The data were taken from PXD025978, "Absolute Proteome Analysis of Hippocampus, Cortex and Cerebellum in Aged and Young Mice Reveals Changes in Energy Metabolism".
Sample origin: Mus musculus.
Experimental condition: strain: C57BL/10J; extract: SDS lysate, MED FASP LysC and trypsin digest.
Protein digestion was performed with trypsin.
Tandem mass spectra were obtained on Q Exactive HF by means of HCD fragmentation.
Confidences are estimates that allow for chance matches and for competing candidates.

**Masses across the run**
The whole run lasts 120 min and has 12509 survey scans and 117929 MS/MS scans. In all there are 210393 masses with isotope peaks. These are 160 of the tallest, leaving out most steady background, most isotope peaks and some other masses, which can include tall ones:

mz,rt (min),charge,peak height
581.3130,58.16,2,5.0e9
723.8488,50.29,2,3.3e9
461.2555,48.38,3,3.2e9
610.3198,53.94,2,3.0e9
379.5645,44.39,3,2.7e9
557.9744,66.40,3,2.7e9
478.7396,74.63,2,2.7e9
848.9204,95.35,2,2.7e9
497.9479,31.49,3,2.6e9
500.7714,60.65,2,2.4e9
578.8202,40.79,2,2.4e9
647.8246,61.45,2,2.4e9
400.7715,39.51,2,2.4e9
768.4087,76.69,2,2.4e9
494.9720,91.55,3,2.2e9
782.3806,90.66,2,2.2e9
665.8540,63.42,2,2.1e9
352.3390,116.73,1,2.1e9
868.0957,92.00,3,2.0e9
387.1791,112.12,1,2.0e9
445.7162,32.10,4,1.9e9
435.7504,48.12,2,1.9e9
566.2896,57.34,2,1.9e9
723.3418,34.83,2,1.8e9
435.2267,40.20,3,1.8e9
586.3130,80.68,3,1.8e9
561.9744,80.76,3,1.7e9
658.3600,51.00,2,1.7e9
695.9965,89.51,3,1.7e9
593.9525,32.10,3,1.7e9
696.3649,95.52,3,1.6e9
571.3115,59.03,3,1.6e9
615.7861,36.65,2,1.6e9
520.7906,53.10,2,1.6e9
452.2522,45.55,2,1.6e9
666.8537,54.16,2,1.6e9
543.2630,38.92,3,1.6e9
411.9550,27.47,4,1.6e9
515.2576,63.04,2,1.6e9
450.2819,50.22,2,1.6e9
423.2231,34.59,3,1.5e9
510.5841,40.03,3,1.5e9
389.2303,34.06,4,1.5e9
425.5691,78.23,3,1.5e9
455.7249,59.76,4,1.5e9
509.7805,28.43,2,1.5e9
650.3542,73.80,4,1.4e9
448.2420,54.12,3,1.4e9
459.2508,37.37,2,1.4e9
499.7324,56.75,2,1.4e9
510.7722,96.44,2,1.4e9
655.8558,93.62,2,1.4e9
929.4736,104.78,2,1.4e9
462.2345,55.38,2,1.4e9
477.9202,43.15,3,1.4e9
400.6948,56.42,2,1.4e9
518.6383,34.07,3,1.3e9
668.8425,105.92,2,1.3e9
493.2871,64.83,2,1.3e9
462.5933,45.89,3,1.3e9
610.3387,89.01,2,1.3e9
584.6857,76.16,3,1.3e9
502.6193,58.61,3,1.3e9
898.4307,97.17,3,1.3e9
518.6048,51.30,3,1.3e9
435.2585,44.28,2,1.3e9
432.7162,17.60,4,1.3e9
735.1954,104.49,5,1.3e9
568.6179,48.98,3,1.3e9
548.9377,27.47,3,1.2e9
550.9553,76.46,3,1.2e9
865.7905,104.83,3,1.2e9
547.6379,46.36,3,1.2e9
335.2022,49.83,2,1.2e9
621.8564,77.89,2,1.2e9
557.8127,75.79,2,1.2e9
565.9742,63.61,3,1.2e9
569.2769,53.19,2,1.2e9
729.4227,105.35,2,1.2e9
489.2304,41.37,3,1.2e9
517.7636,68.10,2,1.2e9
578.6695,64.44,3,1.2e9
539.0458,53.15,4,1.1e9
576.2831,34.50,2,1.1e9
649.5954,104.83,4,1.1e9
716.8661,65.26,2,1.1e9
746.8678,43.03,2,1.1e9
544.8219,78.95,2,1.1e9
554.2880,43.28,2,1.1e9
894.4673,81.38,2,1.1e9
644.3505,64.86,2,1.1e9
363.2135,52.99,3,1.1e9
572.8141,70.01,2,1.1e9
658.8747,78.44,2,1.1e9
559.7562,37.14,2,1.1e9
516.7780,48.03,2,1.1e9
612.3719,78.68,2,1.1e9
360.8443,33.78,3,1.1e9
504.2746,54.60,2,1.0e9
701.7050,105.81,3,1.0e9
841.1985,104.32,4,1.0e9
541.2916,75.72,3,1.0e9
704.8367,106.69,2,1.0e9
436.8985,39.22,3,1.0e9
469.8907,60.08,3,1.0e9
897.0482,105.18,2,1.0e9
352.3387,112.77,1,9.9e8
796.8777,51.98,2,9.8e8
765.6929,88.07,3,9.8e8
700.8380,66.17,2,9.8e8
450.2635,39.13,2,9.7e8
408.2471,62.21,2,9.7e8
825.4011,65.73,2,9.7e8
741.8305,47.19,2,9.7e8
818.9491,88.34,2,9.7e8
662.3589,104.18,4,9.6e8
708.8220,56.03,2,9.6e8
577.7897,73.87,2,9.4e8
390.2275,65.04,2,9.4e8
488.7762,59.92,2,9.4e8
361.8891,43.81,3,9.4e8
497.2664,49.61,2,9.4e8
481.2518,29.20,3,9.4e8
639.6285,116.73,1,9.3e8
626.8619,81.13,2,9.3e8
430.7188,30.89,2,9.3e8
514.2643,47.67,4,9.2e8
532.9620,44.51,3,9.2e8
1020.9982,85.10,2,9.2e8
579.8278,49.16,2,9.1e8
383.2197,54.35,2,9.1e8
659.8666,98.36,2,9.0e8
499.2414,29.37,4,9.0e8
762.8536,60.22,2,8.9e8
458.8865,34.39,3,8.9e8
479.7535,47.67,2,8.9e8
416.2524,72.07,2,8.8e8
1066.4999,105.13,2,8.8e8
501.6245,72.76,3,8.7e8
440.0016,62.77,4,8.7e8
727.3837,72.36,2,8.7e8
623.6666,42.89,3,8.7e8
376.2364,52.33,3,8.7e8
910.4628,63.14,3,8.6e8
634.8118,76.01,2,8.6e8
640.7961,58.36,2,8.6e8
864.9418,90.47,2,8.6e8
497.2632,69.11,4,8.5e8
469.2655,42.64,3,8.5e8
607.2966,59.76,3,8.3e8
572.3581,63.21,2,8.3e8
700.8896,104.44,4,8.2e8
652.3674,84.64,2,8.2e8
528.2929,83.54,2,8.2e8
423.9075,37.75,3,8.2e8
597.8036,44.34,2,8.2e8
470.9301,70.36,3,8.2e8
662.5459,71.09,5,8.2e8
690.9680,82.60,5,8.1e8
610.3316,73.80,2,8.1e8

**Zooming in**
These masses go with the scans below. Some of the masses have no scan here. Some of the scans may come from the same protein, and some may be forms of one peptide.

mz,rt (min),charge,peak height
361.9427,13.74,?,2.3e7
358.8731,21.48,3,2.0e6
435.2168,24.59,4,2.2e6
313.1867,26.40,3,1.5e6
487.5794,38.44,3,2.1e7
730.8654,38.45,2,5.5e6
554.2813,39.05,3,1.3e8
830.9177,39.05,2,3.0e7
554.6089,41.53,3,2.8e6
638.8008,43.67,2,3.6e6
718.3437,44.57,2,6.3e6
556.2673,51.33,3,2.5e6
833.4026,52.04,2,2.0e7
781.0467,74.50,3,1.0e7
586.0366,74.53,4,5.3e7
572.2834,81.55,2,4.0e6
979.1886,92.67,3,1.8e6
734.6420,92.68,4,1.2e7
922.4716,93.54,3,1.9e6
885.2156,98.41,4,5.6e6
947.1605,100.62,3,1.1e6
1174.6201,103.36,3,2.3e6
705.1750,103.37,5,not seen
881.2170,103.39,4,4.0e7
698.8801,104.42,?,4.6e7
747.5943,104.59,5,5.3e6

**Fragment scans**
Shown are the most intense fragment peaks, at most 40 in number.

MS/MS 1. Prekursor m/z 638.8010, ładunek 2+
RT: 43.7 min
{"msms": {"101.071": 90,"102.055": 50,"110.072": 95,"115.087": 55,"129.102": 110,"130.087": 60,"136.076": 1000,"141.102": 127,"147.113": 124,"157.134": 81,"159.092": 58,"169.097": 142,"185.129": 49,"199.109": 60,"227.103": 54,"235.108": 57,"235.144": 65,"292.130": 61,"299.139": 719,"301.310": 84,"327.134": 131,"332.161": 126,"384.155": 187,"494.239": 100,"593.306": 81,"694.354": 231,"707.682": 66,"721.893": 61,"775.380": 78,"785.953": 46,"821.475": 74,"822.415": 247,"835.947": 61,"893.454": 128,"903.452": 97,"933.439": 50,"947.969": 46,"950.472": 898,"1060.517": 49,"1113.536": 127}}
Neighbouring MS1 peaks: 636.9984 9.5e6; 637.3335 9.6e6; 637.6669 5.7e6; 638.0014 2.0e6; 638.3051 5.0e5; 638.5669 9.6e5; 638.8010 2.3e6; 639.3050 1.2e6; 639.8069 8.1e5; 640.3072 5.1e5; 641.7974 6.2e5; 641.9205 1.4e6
First choice: YYGAQTVRSTM
Confidence in the match: high, 99%
Runners-up: n/a
From: Fumarate hydratase, mitochondrial (Fh, P97807)
Explained peaks: 101.071 = Imm-Q, 136.076 = Imm-Y, 292.130 = internal YGA, 299.139 = a(2), 327.134 = b(2), 384.155 = b(3), 494.239 = y(4), 593.306 = y(5), 694.354 = y(6), 822.415 = y(7), 893.454 = y(8), 933.439 = y(9)-NH3, 950.472 = y(9), 1113.536 = y(10)

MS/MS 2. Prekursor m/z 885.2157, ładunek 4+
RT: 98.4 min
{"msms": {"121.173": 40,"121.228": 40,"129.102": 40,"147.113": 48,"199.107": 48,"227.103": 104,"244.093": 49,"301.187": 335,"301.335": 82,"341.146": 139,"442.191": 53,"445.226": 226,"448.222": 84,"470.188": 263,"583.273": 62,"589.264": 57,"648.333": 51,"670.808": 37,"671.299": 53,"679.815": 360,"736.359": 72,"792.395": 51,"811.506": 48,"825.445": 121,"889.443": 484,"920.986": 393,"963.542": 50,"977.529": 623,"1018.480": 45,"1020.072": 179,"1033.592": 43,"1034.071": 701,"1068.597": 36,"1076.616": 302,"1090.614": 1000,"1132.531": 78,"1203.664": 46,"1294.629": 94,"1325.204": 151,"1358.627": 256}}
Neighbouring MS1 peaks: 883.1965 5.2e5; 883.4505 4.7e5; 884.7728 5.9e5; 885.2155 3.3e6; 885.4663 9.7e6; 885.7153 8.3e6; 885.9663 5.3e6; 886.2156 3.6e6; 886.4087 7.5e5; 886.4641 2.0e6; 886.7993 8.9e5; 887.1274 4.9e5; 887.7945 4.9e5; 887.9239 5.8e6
First choice: IANDIRFLGSGPRSGLGELILPENEPGSSIM[Oxidation]PGK
Confidence in the match: fairly high, 90%
Runners-up: n/a
From: Fumarate hydratase, mitochondrial (Fh, P97807)
Explained peaks: 129.102 = y(1)-H2O, 147.113 = y(1), 199.107 = internal PE-CO, 227.103 = internal PE, 244.093 = internal EN, 301.187 = y(3), 341.146 = internal PEN, 445.226 = y(9)++, 448.222 = y(4), 470.188 = internal PENE, 589.264 = internal PGSSIM[Oxidation], 648.333 = y(6), 670.808 = y(13)-H2O++, 671.299 = y(13)-NH3++, 679.815 = y(13)++, 736.359 = y(14)++, 792.395 = y(8), 825.445 = y(9)-CH4SO, 889.443 = y(9), 920.986 = b(18)++, 977.529 = b(19)++, 1018.480 = y(10), 1034.071 = b(20)++, 1090.614 = b(21)++, 1132.531 = y(11), 1203.664 = b(23)++, 1294.629 = y(13)-CH4SO, 1325.204 = b(25)++, 1358.627 = y(13)

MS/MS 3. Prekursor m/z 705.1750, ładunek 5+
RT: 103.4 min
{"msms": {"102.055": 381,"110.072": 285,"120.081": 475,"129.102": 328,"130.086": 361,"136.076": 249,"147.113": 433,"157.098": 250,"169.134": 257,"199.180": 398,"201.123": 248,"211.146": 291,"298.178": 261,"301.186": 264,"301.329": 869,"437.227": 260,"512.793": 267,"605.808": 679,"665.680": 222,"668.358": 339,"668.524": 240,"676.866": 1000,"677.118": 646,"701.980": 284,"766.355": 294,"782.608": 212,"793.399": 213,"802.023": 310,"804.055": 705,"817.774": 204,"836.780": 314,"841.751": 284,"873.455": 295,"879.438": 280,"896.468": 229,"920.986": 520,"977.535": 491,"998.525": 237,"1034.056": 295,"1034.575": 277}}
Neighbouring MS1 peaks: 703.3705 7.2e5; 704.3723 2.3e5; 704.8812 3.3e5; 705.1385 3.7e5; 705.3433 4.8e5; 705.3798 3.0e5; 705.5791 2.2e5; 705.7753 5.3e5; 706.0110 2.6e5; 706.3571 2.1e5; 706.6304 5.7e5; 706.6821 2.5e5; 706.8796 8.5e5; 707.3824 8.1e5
Relative to scan 2, the neutral mass is about 16.00 Da lighter. The peaks in common include scan 2's b(18)++, b(19)++, b(20)++, y(1) and y(3). Moved by the same mass, divided by the ion's charge: scan 2's y(9) to 873.455, y(9)++ to 437.227.
First choice: IANDIRFLGSGPRSGLGELILPENEPGSSIMPGK
Confidence in the match: low, 60%
Runners-up: n/a
From: Fumarate hydratase, mitochondrial (Fh, P97807), if the peptide is right
Explained peaks: 102.055 = Imm-E, 120.081 = Imm-F, 129.102 = y(1)-H2O, 130.086 = y(1)-NH3, 147.113 = y(1), 301.186 = y(3), 437.227 = y(9)++, 873.455 = y(9), 920.986 = b(18)++, 977.535 = b(19)++, 1034.056 = b(20)++

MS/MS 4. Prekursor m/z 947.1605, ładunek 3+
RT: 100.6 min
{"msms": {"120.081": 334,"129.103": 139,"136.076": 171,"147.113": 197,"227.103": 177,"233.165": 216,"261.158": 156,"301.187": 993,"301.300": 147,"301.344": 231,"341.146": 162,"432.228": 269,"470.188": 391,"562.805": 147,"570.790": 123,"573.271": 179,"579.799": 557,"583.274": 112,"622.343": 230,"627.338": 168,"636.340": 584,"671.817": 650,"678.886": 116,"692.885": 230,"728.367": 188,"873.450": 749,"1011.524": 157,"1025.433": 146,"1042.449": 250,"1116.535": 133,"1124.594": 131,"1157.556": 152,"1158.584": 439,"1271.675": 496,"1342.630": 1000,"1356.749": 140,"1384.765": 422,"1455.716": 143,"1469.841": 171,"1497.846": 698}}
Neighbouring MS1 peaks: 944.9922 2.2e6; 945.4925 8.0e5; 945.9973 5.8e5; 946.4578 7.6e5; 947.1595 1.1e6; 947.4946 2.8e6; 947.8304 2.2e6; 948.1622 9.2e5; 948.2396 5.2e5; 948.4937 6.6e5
First choice: FLGSGPRSGLGELILPENEPGSSIMPGK
Confidence in the match: fairly high, 90%
Runners-up: n/a
From: Fumarate hydratase, mitochondrial (Fh, P97807)
Explained peaks: 120.081 = Imm-F, 129.103 = y(1)-H2O, 147.113 = y(1), 227.103 = internal PE, 233.165 = a(2), 261.158 = b(2), 301.187 = y(3), 341.146 = internal PEN, 432.228 = y(4), 470.188 = internal PENE, 570.790 = b(12)-H2O++, 573.271 = internal PGSSIM, 579.799 = b(12)++, 627.338 = b(13)-H2O++, 636.340 = b(13)++, 671.817 = y(13)++, 692.885 = b(14)++, 728.367 = y(14)++, 873.450 = y(9), 1116.535 = y(11), 1158.584 = b(12), 1271.675 = b(13), 1342.630 = y(13), 1384.765 = b(14), 1455.716 = y(14), 1469.841 = a(15), 1497.846 = b(15)

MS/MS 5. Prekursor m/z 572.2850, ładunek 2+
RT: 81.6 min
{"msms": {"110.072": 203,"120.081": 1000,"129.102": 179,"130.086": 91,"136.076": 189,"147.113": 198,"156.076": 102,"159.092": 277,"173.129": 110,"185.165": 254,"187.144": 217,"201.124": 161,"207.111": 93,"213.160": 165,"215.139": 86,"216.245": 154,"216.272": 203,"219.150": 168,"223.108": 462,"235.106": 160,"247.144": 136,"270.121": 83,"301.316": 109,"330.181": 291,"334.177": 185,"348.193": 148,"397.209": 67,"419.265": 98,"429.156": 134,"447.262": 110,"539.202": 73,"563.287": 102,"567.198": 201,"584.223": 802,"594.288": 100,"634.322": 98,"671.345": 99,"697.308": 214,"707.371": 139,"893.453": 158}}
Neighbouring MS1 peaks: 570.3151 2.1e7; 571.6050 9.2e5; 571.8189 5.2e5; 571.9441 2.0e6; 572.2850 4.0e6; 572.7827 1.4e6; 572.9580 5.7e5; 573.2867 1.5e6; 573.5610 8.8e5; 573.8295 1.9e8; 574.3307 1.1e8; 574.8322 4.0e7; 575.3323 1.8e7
First choice: ISFVIPCNNH
Confidence in the match: high, 99%
Runners-up: n/a
From: Scrapie-responsive protein 1 (Scrg1, O88745)
Explained peaks: 110.072 = Imm-H, 120.081 = Imm-F, 156.076 = y(1), 173.129 = a(2), 185.165 = internal VI-CO, 201.124 = b(2), 213.160 = internal VI, 219.150 = internal FV-CO, 235.106 = internal SF, 247.144 = internal FV, 270.121 = y(2), 330.181 = b(3)-H2O, 334.177 = internal SFV, 348.193 = b(3), 419.265 = a(4), 429.156 = internal PCNN, 447.262 = b(4), 563.287 = p-H2O++, 567.198 = y(5)-NH3, 584.223 = y(5), 697.308 = y(6)

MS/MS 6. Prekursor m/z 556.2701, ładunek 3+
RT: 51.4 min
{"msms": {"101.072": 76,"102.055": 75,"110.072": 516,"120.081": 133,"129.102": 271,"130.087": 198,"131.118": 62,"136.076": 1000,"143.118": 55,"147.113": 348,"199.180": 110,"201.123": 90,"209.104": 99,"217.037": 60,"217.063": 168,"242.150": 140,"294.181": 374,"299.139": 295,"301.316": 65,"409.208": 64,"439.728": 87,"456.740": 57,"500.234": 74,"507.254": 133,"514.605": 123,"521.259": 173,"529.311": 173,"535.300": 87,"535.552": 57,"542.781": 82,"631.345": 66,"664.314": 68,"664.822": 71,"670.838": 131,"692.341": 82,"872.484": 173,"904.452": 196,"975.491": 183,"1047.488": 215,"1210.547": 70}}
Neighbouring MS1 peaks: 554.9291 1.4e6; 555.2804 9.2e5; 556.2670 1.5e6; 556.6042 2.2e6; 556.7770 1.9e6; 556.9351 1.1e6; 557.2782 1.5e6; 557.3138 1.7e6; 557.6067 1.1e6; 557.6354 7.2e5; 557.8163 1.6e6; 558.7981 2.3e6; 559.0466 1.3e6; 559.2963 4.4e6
First choice: YYGAQTVRSTMN[Deamidated]FK
Confidence in the match: fairly high, 85%
Runners-up: n/a
From: Fumarate hydratase, mitochondrial (Fh, P97807)
Explained peaks: 101.072 = Imm-Q, 120.081 = Imm-F, 129.102 = y(1)-H2O, 130.087 = y(1)-NH3, 136.076 = Imm-Y, 147.113 = y(1), 201.123 = internal TV, 294.181 = y(2), 299.139 = a(2), 409.208 = y(3), 542.781 = y(9)++, 670.838 = y(12)++

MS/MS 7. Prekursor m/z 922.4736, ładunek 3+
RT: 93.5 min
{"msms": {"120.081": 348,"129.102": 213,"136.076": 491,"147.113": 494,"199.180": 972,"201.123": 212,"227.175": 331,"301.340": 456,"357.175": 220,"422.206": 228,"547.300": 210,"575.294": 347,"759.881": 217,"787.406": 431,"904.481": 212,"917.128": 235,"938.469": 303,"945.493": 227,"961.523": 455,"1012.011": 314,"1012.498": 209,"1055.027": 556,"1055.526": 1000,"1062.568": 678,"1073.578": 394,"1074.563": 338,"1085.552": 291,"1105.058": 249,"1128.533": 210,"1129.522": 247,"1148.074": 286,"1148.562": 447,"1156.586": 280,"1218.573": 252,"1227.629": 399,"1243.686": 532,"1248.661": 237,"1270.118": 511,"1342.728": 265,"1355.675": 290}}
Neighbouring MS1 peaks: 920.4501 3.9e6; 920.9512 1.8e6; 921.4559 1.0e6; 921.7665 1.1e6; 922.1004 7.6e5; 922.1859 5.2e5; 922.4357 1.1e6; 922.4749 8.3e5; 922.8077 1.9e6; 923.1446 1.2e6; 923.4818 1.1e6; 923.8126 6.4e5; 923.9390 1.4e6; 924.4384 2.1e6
First choice: LLGDASVSFTDN[Deamidated]CVVGIQANTERINK
Confidence in the match: medium, 80%
Runners-up: LLGDASVSFTDNCVVGIQANTERINK at M+1 - very low, 5%
From: Fumarate hydratase, mitochondrial (Fh, P97807)
Explained peaks for the leading candidate: 120.081 = Imm-F, 129.102 = y(1)-H2O, 147.113 = y(1), 199.180 = a(2), 227.175 = b(2), 938.469 = y(17)++, 945.493 = y(8), 1012.011 = y(18)++, 1055.526 = y(19)++, 1073.578 = y(9), 1105.058 = y(20)++, 1148.562 = y(21)++, 1243.686 = y(11), 1270.118 = y(24)++, 1342.728 = y(12)

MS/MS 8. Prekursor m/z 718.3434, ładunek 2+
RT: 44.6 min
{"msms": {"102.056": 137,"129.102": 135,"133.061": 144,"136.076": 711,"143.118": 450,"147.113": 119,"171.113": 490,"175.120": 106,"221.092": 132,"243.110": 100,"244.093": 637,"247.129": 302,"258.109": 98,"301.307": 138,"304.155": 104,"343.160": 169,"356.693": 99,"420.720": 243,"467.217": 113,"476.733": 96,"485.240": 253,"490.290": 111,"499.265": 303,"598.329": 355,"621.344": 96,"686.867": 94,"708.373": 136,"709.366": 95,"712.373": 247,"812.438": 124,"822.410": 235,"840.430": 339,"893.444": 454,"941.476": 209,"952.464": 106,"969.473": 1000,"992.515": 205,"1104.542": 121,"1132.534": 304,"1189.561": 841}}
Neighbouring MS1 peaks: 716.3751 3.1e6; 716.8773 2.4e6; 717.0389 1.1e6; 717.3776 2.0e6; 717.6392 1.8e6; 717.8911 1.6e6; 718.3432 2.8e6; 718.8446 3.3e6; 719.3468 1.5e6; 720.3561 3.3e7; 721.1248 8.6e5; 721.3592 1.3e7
First choice: RAAAEVNQEYGLD
Confidence in the match: high, 99%
Runners-up: n/a
From: Fumarate hydratase, mitochondrial (Fh, P97807)
Explained peaks: 102.056 = Imm-E, 136.076 = Imm-Y, 143.118 = internal GL-CO, 171.113 = internal GL, 221.092 = internal YG, 243.110 = internal NQ, 247.129 = y(2), 258.109 = internal QE, 304.155 = y(3), 343.160 = internal EVN, 356.693 = b(7)++, 420.720 = b(8)++, 467.217 = y(4), 476.733 = b(9)-NH3++, 485.240 = b(9)++, 499.265 = b(5), 598.329 = b(6), 712.373 = b(7), 812.438 = a(8), 822.410 = b(8)-H2O, 840.430 = b(8), 941.476 = a(9), 952.464 = b(9)-NH3, 969.473 = b(9), 1104.542 = a(10), 1132.534 = b(10), 1189.561 = b(11)

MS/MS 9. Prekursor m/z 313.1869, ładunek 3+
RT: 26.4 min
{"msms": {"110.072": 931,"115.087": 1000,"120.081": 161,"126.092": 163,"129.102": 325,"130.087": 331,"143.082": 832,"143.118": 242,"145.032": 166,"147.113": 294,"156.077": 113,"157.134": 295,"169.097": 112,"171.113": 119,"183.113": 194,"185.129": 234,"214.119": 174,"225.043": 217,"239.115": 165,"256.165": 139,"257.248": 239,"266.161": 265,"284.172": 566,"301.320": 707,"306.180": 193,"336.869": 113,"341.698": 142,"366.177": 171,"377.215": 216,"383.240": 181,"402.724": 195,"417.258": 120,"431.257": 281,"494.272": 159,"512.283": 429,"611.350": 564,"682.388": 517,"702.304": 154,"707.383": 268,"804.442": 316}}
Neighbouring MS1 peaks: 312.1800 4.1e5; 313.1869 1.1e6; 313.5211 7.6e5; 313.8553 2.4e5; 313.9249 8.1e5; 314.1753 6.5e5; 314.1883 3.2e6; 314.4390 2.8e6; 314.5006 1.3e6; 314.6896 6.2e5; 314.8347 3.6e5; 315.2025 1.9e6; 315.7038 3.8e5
First choice: IAAAVEVHK
Confidence in the match: high, 99%
Runners-up: n/a
From: Fumarate hydratase, mitochondrial (Fh, P97807)
Explained peaks: 110.072 = Imm-H, 115.087 = internal AA-CO, 129.102 = y(1)-H2O, 130.087 = y(1)-NH3, 143.082 = internal AA, 143.118 = internal AV-CO, 147.113 = y(1), 157.134 = a(2), 171.113 = internal AV, 185.129 = b(2), 214.119 = internal AAA, 256.165 = b(3), 266.161 = y(2)-H2O, 284.172 = y(2), 306.180 = y(5)++, 341.698 = y(6)++, 366.177 = internal EVH, 377.215 = y(7)++, 383.240 = y(3), 494.272 = y(4)-H2O, 512.283 = y(4), 611.350 = y(5), 682.388 = y(6)

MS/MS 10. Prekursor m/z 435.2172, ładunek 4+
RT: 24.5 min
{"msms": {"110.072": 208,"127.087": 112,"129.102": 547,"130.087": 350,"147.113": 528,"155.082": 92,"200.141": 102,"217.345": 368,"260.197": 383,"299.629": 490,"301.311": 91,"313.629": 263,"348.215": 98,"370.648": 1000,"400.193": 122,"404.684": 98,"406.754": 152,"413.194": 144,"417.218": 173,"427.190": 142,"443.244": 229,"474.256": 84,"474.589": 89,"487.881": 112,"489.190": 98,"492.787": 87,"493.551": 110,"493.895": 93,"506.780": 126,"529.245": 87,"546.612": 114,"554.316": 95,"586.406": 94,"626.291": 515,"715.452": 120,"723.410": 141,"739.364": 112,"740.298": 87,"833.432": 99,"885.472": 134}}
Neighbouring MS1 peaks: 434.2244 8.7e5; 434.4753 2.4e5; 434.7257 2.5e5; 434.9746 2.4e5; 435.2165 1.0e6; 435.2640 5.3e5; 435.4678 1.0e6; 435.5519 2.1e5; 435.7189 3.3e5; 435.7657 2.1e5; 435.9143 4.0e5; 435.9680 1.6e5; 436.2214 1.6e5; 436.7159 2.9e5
First choice: DRNCHNLPEGRADLK
Confidence in the match: fairly high, 90%
Runners-up: n/a
From: Scrapie-responsive protein 1 (Scrg1, O88745)
Explained peaks: 110.072 = Imm-H, 129.102 = y(1)-H2O, 130.087 = y(1)-NH3, 147.113 = y(1), 260.197 = y(2), 313.629 = b(5)++, 370.648 = b(6)++, 400.193 = internal GRAD, 427.190 = b(7)++, 443.244 = y(8)++, 489.190 = b(4), 493.551 = b(13)+++, 626.291 = internal PEGRAD, 740.298 = b(6), 885.472 = y(8)

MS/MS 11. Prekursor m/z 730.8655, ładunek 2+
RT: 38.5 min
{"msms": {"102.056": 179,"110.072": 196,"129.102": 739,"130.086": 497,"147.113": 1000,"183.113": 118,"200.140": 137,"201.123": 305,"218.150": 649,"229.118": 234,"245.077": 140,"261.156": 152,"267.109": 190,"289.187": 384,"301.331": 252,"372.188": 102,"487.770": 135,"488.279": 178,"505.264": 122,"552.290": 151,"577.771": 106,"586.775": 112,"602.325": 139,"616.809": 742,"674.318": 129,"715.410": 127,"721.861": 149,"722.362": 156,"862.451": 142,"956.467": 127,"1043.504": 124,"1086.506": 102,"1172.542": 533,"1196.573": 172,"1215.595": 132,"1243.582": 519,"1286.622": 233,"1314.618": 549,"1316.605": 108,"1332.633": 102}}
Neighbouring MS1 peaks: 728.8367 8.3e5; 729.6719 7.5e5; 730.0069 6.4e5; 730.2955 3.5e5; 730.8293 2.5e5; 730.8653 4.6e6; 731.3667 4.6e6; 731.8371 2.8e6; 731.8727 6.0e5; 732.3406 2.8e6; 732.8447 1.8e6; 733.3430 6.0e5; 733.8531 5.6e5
First choice: LDEELREASEAAK
Confidence in the match: high, 99%
Runners-up: n/a
From: Protein prune homolog 2 (Prune2, Q52KR3)
Explained peaks: 102.056 = Imm-E, 129.102 = y(1)-H2O, 130.086 = y(1)-NH3, 147.113 = y(1), 200.140 = y(2)-H2O, 201.123 = a(2), 218.150 = y(2), 229.118 = b(2), 245.077 = internal DE, 289.187 = y(3), 487.770 = y(9)++, 505.264 = y(5), 552.290 = y(10)++, 577.771 = b(10)-H2O++, 586.775 = b(10)++, 616.809 = y(11)++, 674.318 = y(12)++, 721.861 = p-H2O++, 722.362 = p-H2O++ iso1, 956.467 = b(8), 1043.504 = b(9), 1172.542 = b(10), 1215.595 = y(11)-NH3, 1243.582 = b(11), 1286.622 = a(12), 1314.618 = b(12)

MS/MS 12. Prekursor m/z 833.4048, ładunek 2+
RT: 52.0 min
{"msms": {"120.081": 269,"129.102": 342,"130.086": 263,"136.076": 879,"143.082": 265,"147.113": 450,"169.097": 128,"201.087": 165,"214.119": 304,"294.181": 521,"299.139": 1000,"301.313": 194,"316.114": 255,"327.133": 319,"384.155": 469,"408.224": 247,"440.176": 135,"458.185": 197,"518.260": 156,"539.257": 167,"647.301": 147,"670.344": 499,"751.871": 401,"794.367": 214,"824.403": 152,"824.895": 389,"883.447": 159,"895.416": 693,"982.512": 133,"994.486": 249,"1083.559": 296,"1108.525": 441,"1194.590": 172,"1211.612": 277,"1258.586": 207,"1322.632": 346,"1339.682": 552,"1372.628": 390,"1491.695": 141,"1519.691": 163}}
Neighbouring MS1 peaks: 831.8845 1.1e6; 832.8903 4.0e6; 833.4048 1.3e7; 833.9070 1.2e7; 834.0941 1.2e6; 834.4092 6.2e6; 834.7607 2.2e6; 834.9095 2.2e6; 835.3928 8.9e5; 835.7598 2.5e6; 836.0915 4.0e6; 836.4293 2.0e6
Relative to scan 6, this peptide measures about 0.99 Da lighter. Recurring here: that scan's y(1) and y(2). Moved by the same mass, divided by the ion's charge: scan 6's y(3) to 408.224, y(12)++ to 670.344.
First choice: YYGAQTVRSTMNFK
Confidence in the match: high, 99%
Runners-up: n/a
From: Fumarate hydratase, mitochondrial (Fh, P97807)
Explained peaks: 120.081 = Imm-F, 129.102 = y(1)-H2O, 130.086 = y(1)-NH3, 136.076 = Imm-Y, 147.113 = y(1), 294.181 = y(2), 299.139 = a(2), 327.133 = b(2), 384.155 = b(3), 408.224 = y(3), 539.257 = y(4), 670.344 = y(12)++, 751.871 = y(13)++, 824.403 = p-H2O++, 824.895 = p-NH3++, 883.447 = y(7), 982.512 = y(8), 1083.559 = y(9), 1194.590 = y(10)-NH3, 1211.612 = y(10), 1258.586 = b(11), 1339.682 = y(12), 1372.628 = b(12), 1491.695 = a(13), 1519.691 = b(13)

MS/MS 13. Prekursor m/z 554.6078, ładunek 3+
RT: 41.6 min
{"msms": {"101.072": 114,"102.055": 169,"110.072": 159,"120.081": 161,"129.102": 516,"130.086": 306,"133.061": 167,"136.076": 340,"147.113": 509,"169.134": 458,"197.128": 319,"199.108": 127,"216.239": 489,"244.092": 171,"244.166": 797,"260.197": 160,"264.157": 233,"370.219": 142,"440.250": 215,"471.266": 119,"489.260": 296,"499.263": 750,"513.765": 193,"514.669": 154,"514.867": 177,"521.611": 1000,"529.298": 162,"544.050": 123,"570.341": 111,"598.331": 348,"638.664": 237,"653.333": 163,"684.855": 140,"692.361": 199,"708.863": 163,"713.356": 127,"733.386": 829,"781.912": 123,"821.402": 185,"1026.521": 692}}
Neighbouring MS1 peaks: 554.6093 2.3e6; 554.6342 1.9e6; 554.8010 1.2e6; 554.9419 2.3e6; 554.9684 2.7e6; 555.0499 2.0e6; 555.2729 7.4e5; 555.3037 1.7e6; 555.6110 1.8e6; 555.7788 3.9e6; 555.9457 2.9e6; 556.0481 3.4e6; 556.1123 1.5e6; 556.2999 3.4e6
First choice: RAAAEVN[Deamidated]QEYGLDPK
Confidence in the match: high, 99%
Runners-up: n/a
From: Fumarate hydratase, mitochondrial (Fh, P97807)
Explained peaks: 101.072 = Imm-Q, 102.055 = Imm-E, 129.102 = y(1)-H2O, 130.086 = y(1)-NH3, 136.076 = Imm-Y, 147.113 = y(1), 244.166 = y(2), 370.219 = b(4), 471.266 = a(5), 499.263 = b(5), 529.298 = y(5), 598.331 = b(6), 692.361 = y(6), 713.356 = b(7), 821.402 = y(7)

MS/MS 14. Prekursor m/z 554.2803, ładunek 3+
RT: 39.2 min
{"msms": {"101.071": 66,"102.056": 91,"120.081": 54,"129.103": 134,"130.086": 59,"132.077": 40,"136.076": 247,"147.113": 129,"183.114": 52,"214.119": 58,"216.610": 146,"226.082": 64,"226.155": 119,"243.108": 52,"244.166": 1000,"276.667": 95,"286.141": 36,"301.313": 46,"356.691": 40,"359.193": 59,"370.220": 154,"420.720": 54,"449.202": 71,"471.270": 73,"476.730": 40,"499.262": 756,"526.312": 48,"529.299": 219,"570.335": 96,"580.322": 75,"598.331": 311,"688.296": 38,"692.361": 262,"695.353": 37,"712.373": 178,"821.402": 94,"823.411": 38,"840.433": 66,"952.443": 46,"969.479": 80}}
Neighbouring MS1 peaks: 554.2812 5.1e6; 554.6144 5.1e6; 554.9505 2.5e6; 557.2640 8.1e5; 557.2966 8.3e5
Compared with scan 13, the neutral mass is about 0.98 Da lighter. The peaks in common include scan 13's b(4), b(5), b(6), y(1), y(2), y(5), y(6) and y(7). Moved by the same mass: scan 13's b(7) to 712.373.
First choice: RAAAEVNQEYGLDPK
Confidence in the match: high, 99%
Runners-up: n/a
From: Fumarate hydratase, mitochondrial (Fh, P97807)
Explained peaks: 101.071 = Imm-Q, 102.056 = Imm-E, 129.103 = y(1)-H2O, 130.086 = y(1)-NH3, 136.076 = Imm-Y, 147.113 = y(1), 214.119 = internal VN, 226.155 = y(2)-H2O, 243.108 = internal NQ, 244.166 = y(2), 286.141 = internal GLD, 356.691 = b(7)++, 359.193 = y(3), 370.220 = b(4), 420.720 = b(8)++, 449.202 = internal YGLD, 471.270 = a(5), 476.730 = b(9)-NH3++, 499.262 = b(5), 529.299 = y(5), 570.335 = a(6), 580.322 = b(6)-H2O, 598.331 = b(6), 692.361 = y(6), 695.353 = b(7)-NH3, 712.373 = b(7), 821.402 = y(7), 823.411 = b(8)-NH3, 840.433 = b(8), 952.443 = b(9)-NH3, 969.479 = b(9)

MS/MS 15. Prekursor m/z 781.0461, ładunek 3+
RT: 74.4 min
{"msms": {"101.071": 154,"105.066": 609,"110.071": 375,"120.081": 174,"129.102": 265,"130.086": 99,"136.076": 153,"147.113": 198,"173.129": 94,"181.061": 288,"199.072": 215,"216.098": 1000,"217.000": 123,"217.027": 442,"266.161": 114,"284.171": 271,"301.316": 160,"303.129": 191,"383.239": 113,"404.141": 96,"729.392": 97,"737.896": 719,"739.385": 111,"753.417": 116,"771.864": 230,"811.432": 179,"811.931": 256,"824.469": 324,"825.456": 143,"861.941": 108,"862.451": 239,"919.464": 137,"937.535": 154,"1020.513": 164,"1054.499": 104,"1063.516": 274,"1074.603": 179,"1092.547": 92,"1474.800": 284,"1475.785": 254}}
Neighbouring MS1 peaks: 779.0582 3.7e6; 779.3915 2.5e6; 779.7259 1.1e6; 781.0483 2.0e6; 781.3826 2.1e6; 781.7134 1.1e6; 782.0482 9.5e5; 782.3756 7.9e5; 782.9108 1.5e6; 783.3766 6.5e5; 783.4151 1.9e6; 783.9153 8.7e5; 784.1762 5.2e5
Against scan 9, the neutral mass is about 1403.58 Da heavier. The peaks in common include scan 9's y(1), y(2) and y(3).
First choice: SQSSNDTFPTAMHIAAAVEVHK
Confidence in the match: high, 99%
Runners-up: n/a
From: Fumarate hydratase, mitochondrial (Fh, P97807)
Explained peaks: 101.071 = Imm-Q, 110.071 = Imm-H, 120.081 = Imm-F, 129.102 = y(1)-H2O, 130.086 = y(1)-NH3, 147.113 = y(1), 199.072 = b(2)-NH3, 216.098 = b(2), 266.161 = y(2)-H2O, 284.171 = y(2), 303.129 = b(3), 383.239 = y(3), 404.141 = internal SSND, 737.896 = y(14)++, 753.417 = y(7), 811.432 = y(15)++, 811.931 = y(15)++ iso1, 824.469 = y(8), 861.941 = y(16)++, 919.464 = y(17)++, 937.535 = y(9), 1063.516 = y(20)++, 1074.603 = y(10)

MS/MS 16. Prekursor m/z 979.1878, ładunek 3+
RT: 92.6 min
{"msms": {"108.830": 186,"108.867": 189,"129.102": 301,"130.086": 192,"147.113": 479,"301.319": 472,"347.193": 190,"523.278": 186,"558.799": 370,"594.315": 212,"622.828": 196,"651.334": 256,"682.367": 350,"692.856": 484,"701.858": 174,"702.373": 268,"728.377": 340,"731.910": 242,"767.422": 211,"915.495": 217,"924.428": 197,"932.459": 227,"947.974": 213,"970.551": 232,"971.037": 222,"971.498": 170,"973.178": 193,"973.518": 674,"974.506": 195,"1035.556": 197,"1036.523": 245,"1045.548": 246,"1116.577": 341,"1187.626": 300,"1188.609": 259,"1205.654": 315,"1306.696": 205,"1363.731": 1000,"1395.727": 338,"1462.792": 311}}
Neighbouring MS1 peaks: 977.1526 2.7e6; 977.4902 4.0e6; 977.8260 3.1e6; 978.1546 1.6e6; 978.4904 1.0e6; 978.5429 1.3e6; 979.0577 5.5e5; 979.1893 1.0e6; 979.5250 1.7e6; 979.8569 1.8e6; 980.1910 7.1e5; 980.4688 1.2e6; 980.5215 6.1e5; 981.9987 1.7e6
First choice: AAMPRIYELAAGGTAVGTGLNTRIGFAEK
Confidence in the match: high, 99%
Runners-up: n/a
From: Fumarate hydratase, mitochondrial (Fh, P97807)
Explained peaks: 129.102 = y(1)-H2O, 130.086 = y(1)-NH3, 147.113 = y(1), 347.193 = y(3), 523.278 = b(9)++, 558.799 = b(10)++, 594.315 = b(11)++, 622.828 = b(12)++, 651.334 = b(13)++, 682.367 = y(13)++, 692.856 = b(14)-H2O++, 701.858 = b(14)++, 728.377 = b(15)-H2O++, 731.910 = y(14)++, 767.422 = y(15)++, 932.459 = b(8), 973.178 = p-H2O+++, 973.518 = p-NH3+++, 1035.556 = y(9), 1045.548 = b(9), 1116.577 = b(10), 1187.626 = b(11), 1205.654 = y(11), 1306.696 = y(12), 1363.731 = y(13), 1462.792 = y(14)

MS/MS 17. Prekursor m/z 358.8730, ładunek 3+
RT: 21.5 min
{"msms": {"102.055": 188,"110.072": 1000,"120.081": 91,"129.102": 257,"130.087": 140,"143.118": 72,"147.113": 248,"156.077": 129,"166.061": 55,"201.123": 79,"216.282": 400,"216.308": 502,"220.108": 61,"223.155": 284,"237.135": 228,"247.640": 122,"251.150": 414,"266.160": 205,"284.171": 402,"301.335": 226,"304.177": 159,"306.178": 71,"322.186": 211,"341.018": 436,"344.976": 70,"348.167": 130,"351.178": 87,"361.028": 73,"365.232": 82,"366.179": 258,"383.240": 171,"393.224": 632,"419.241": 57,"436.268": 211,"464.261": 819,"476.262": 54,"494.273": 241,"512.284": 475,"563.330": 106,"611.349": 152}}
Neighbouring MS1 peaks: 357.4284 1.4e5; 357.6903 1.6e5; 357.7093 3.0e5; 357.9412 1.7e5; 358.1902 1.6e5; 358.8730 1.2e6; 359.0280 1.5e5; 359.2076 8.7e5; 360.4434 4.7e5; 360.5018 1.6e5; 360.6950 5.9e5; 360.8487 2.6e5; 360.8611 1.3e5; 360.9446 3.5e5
Compared with scan 9, this peptide measures about 137.06 Da heavier. Recurring here: that scan's y(1), y(2), y(3), y(4), y(5) and y(5)++. Shifted by that mass: that scan's b(2) to 322.186 (b(3) here), b(3) to 393.224 (b(4) here).
First choice: HIAAAVEVHK
Confidence in the match: high, 99%
Runners-up: n/a
From: Fumarate hydratase, mitochondrial (Fh, P97807)
Explained peaks: 102.055 = Imm-E, 110.072 = Imm-H, 129.102 = y(1)-H2O, 130.087 = y(1)-NH3, 147.113 = y(1), 223.155 = a(2), 237.135 = internal VH, 247.640 = y(4)-H2O++, 251.150 = b(2), 266.160 = y(2)-H2O, 284.171 = y(2), 304.177 = b(3)-H2O, 306.178 = y(5)++, 322.186 = b(3), 348.167 = internal EVH-H2O, 365.232 = y(3)-H2O, 366.179 = internal EVH, 383.240 = y(3), 393.224 = b(4), 436.268 = a(5), 464.261 = b(5), 494.273 = y(4)-H2O, 512.284 = y(4), 563.330 = b(6), 611.349 = y(5)

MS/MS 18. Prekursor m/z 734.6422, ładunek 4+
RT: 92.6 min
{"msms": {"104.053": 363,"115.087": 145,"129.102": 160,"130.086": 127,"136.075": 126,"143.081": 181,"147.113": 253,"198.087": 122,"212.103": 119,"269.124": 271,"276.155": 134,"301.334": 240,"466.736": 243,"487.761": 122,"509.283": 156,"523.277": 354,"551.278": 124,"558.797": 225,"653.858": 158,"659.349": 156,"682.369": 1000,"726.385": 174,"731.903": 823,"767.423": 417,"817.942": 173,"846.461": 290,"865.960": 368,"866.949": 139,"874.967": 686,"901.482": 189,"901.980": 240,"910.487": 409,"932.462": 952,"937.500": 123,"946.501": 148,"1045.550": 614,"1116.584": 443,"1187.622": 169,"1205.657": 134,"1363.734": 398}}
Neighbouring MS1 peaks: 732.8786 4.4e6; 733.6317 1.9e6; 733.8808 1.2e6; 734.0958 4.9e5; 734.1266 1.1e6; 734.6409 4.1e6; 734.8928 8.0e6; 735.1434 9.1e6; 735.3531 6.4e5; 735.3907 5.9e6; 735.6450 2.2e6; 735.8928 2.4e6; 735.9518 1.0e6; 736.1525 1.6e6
Same neutral mass as scan 16, in a different charge state and at about the same time. Shared peaks include scan 16's b(10)++, b(11), y(1), y(11), y(13), y(13)++, y(14)++ and y(15)++.
First choice: AAMPRIYELAAGGTAVGTGLNTRIGFAEK
Confidence in the match: high, 99%
Runners-up: n/a
From: Fumarate hydratase, mitochondrial (Fh, P97807)
Explained peaks: 104.053 = Imm-M, 115.087 = a(2), 129.102 = y(1)-H2O, 130.086 = y(1)-NH3, 136.075 = Imm-Y, 143.081 = b(2), 147.113 = y(1), 276.155 = y(2), 466.736 = b(8)++, 523.277 = b(9)++, 551.278 = y(5), 558.797 = b(10)++, 653.858 = y(12)++, 659.349 = internal PRIYE, 682.369 = y(13)++, 731.903 = y(14)++, 767.423 = y(15)++, 817.942 = y(16)++, 846.461 = y(17)++, 874.967 = y(18)++, 901.482 = y(19)-H2O++, 901.980 = y(19)-NH3++, 910.487 = y(19)++, 932.462 = b(8), 1045.550 = b(9), 1116.584 = b(10), 1187.622 = b(11), 1205.657 = y(11), 1363.734 = y(13)

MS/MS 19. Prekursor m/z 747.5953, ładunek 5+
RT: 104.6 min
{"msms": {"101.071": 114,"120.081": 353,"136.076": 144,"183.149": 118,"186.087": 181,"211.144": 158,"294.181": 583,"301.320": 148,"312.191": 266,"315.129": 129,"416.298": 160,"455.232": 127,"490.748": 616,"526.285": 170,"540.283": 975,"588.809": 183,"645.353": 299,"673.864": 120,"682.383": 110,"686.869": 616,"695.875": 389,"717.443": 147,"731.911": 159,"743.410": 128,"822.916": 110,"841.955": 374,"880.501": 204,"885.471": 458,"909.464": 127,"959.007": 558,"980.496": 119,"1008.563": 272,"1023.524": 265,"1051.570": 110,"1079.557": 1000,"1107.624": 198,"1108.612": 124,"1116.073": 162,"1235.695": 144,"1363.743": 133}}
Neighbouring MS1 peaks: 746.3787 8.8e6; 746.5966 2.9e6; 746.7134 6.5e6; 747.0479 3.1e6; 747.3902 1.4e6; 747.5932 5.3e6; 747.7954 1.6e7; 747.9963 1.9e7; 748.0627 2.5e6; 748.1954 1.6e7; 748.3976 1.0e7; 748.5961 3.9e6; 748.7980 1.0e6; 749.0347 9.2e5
First choice: IGRTHTQDAVPLTLGQEFSGYVQQVQYAMVRIK
Confidence in the match: high, 99%
Runners-up: n/a
From: Fumarate hydratase, mitochondrial (Fh, P97807)
Explained peaks: 101.071 = Imm-Q, 120.081 = Imm-F, 136.076 = Imm-Y, 183.149 = internal PL-CO, 186.087 = internal GQ, 211.144 = internal PL, 294.181 = internal PLT-H2O, 312.191 = internal PLT, 315.129 = internal QDA, 416.298 = y(3), 455.232 = b(8)++, 490.748 = b(9)++, 540.283 = b(10)++, 588.809 = b(11)++, 645.353 = b(12)++, 673.864 = y(11)-NH3++, 682.383 = y(11)++, 686.869 = b(13)-H2O++, 695.875 = b(13)++, 717.443 = y(6), 731.911 = y(12)++, 743.410 = b(14)-H2O++, 841.955 = y(14)++, 880.501 = y(7), 885.471 = y(15)++, 909.464 = b(8), 959.007 = y(16)++, 980.496 = b(9), 1008.563 = y(8), 1023.524 = y(17)++, 1051.570 = a(10), 1079.557 = b(10), 1107.624 = y(9), 1116.073 = y(19)++, 1235.695 = y(10), 1363.743 = y(11)

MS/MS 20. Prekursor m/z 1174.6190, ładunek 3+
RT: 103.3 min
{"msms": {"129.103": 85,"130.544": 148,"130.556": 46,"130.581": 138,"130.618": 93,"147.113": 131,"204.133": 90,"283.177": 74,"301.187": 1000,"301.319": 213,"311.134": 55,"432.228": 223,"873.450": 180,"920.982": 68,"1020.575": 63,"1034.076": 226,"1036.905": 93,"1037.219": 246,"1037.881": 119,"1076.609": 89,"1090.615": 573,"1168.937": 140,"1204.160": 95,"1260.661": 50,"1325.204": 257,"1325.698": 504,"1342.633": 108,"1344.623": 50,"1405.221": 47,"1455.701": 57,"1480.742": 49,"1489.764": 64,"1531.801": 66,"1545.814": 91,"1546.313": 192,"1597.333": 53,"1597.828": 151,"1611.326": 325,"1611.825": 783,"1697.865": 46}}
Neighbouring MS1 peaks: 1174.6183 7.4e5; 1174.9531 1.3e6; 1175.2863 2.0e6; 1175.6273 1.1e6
Relative to scan 2, the neutral mass is about 16.00 Da lighter. The peaks in common include that scan's b(18)++, b(20)++, b(21)++, b(25)++, y(1) and y(3). Shifted by that mass: scan 2's y(4) to 432.228, y(9) to 873.450, y(13) to 1342.633.
First choice: IANDIRFLGSGPRSGLGELILPENEPGSSIMPGK
Confidence in the match: fairly high, 90%
Runners-up: n/a
From: Fumarate hydratase, mitochondrial (Fh, P97807)
Explained peaks: 129.103 = y(1)-H2O, 147.113 = y(1), 204.133 = y(2), 283.177 = y(3)-H2O, 301.187 = y(3), 432.228 = y(4), 873.450 = y(9), 920.982 = b(18)++, 1034.076 = b(20)++, 1090.615 = b(21)++, 1168.937 = p-NH3+++, 1260.661 = b(24)++, 1325.204 = b(25)++, 1325.698 = b(25)++ iso1, 1342.633 = y(13), 1455.701 = y(14), 1480.742 = b(29)-NH3++, 1489.764 = y(29)-NH3++, 1545.814 = b(30)++, 1546.313 = y(30)-NH3++, 1611.326 = b(31)++, 1611.825 = b(31)++ iso1

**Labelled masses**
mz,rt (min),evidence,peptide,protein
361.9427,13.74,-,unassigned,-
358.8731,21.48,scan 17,HIAAAVEVHK,Fh
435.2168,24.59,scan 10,DRNCHNLPEGRADLK,Scrg1
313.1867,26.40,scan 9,IAAAVEVHK,Fh
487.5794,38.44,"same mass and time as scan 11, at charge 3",LDEELREASEAAK,Prune2
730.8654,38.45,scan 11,LDEELREASEAAK,Prune2
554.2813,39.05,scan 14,RAAAEVNQEYGLDPK,Fh
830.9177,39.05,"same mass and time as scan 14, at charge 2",RAAAEVNQEYGLDPK,Fh
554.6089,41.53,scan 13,RAAAEVN[Deamidated]QEYGLDPK,Fh
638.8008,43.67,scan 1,YYGAQTVRSTM,Fh
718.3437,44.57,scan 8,RAAAEVNQEYGLD,Fh
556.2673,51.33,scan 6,YYGAQTVRSTMN[Deamidated]FK,Fh
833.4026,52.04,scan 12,YYGAQTVRSTMNFK,Fh
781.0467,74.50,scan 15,SQSSNDTFPTAMHIAAAVEVHK,Fh
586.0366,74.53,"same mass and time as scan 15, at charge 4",SQSSNDTFPTAMHIAAAVEVHK,Fh
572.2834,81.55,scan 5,ISFVIPCNNH,Scrg1
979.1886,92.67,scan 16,AAMPRIYELAAGGTAVGTGLNTRIGFAEK,Fh
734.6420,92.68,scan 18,AAMPRIYELAAGGTAVGTGLNTRIGFAEK,Fh
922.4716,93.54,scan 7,LLGDASVSFTDN[Deamidated]CVVGIQANTERINK (uncertain),Fh
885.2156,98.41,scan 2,IANDIRFLGSGPRSGLGELILPENEPGSSIM[Oxidation]PGK,Fh
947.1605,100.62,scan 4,FLGSGPRSGLGELILPENEPGSSIMPGK,Fh
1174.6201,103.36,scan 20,IANDIRFLGSGPRSGLGELILPENEPGSSIMPGK,Fh
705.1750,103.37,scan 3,IANDIRFLGSGPRSGLGELILPENEPGSSIMPGK (uncertain),"Fh, if the peptide is right"
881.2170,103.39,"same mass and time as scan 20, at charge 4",IANDIRFLGSGPRSGLGELILPENEPGSSIMPGK,Fh
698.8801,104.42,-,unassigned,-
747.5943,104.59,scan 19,IGRTHTQDAVPLTLGQEFSGYVQQVQYAMVRIK,Fh

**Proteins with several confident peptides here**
- Scans 1, 2, 4, 6, 7, 8, 9, 12, 13, 14, 15, 16, 17, 18, 19 and 20: 12 peptides of Fumarate hydratase, mitochondrial (Fh, P97807). These scans cover residues 64-77, 98-112, 181-202, 228-289, 335-368 and 419-444 of its 507 residues. Scan 3 may belong here too.
- Scans 5 and 10: 2 peptides of Scrapie-responsive protein 1 (Scrg1, O88745). These scans cover residues 35-49 and 89-98 of its 98 residues.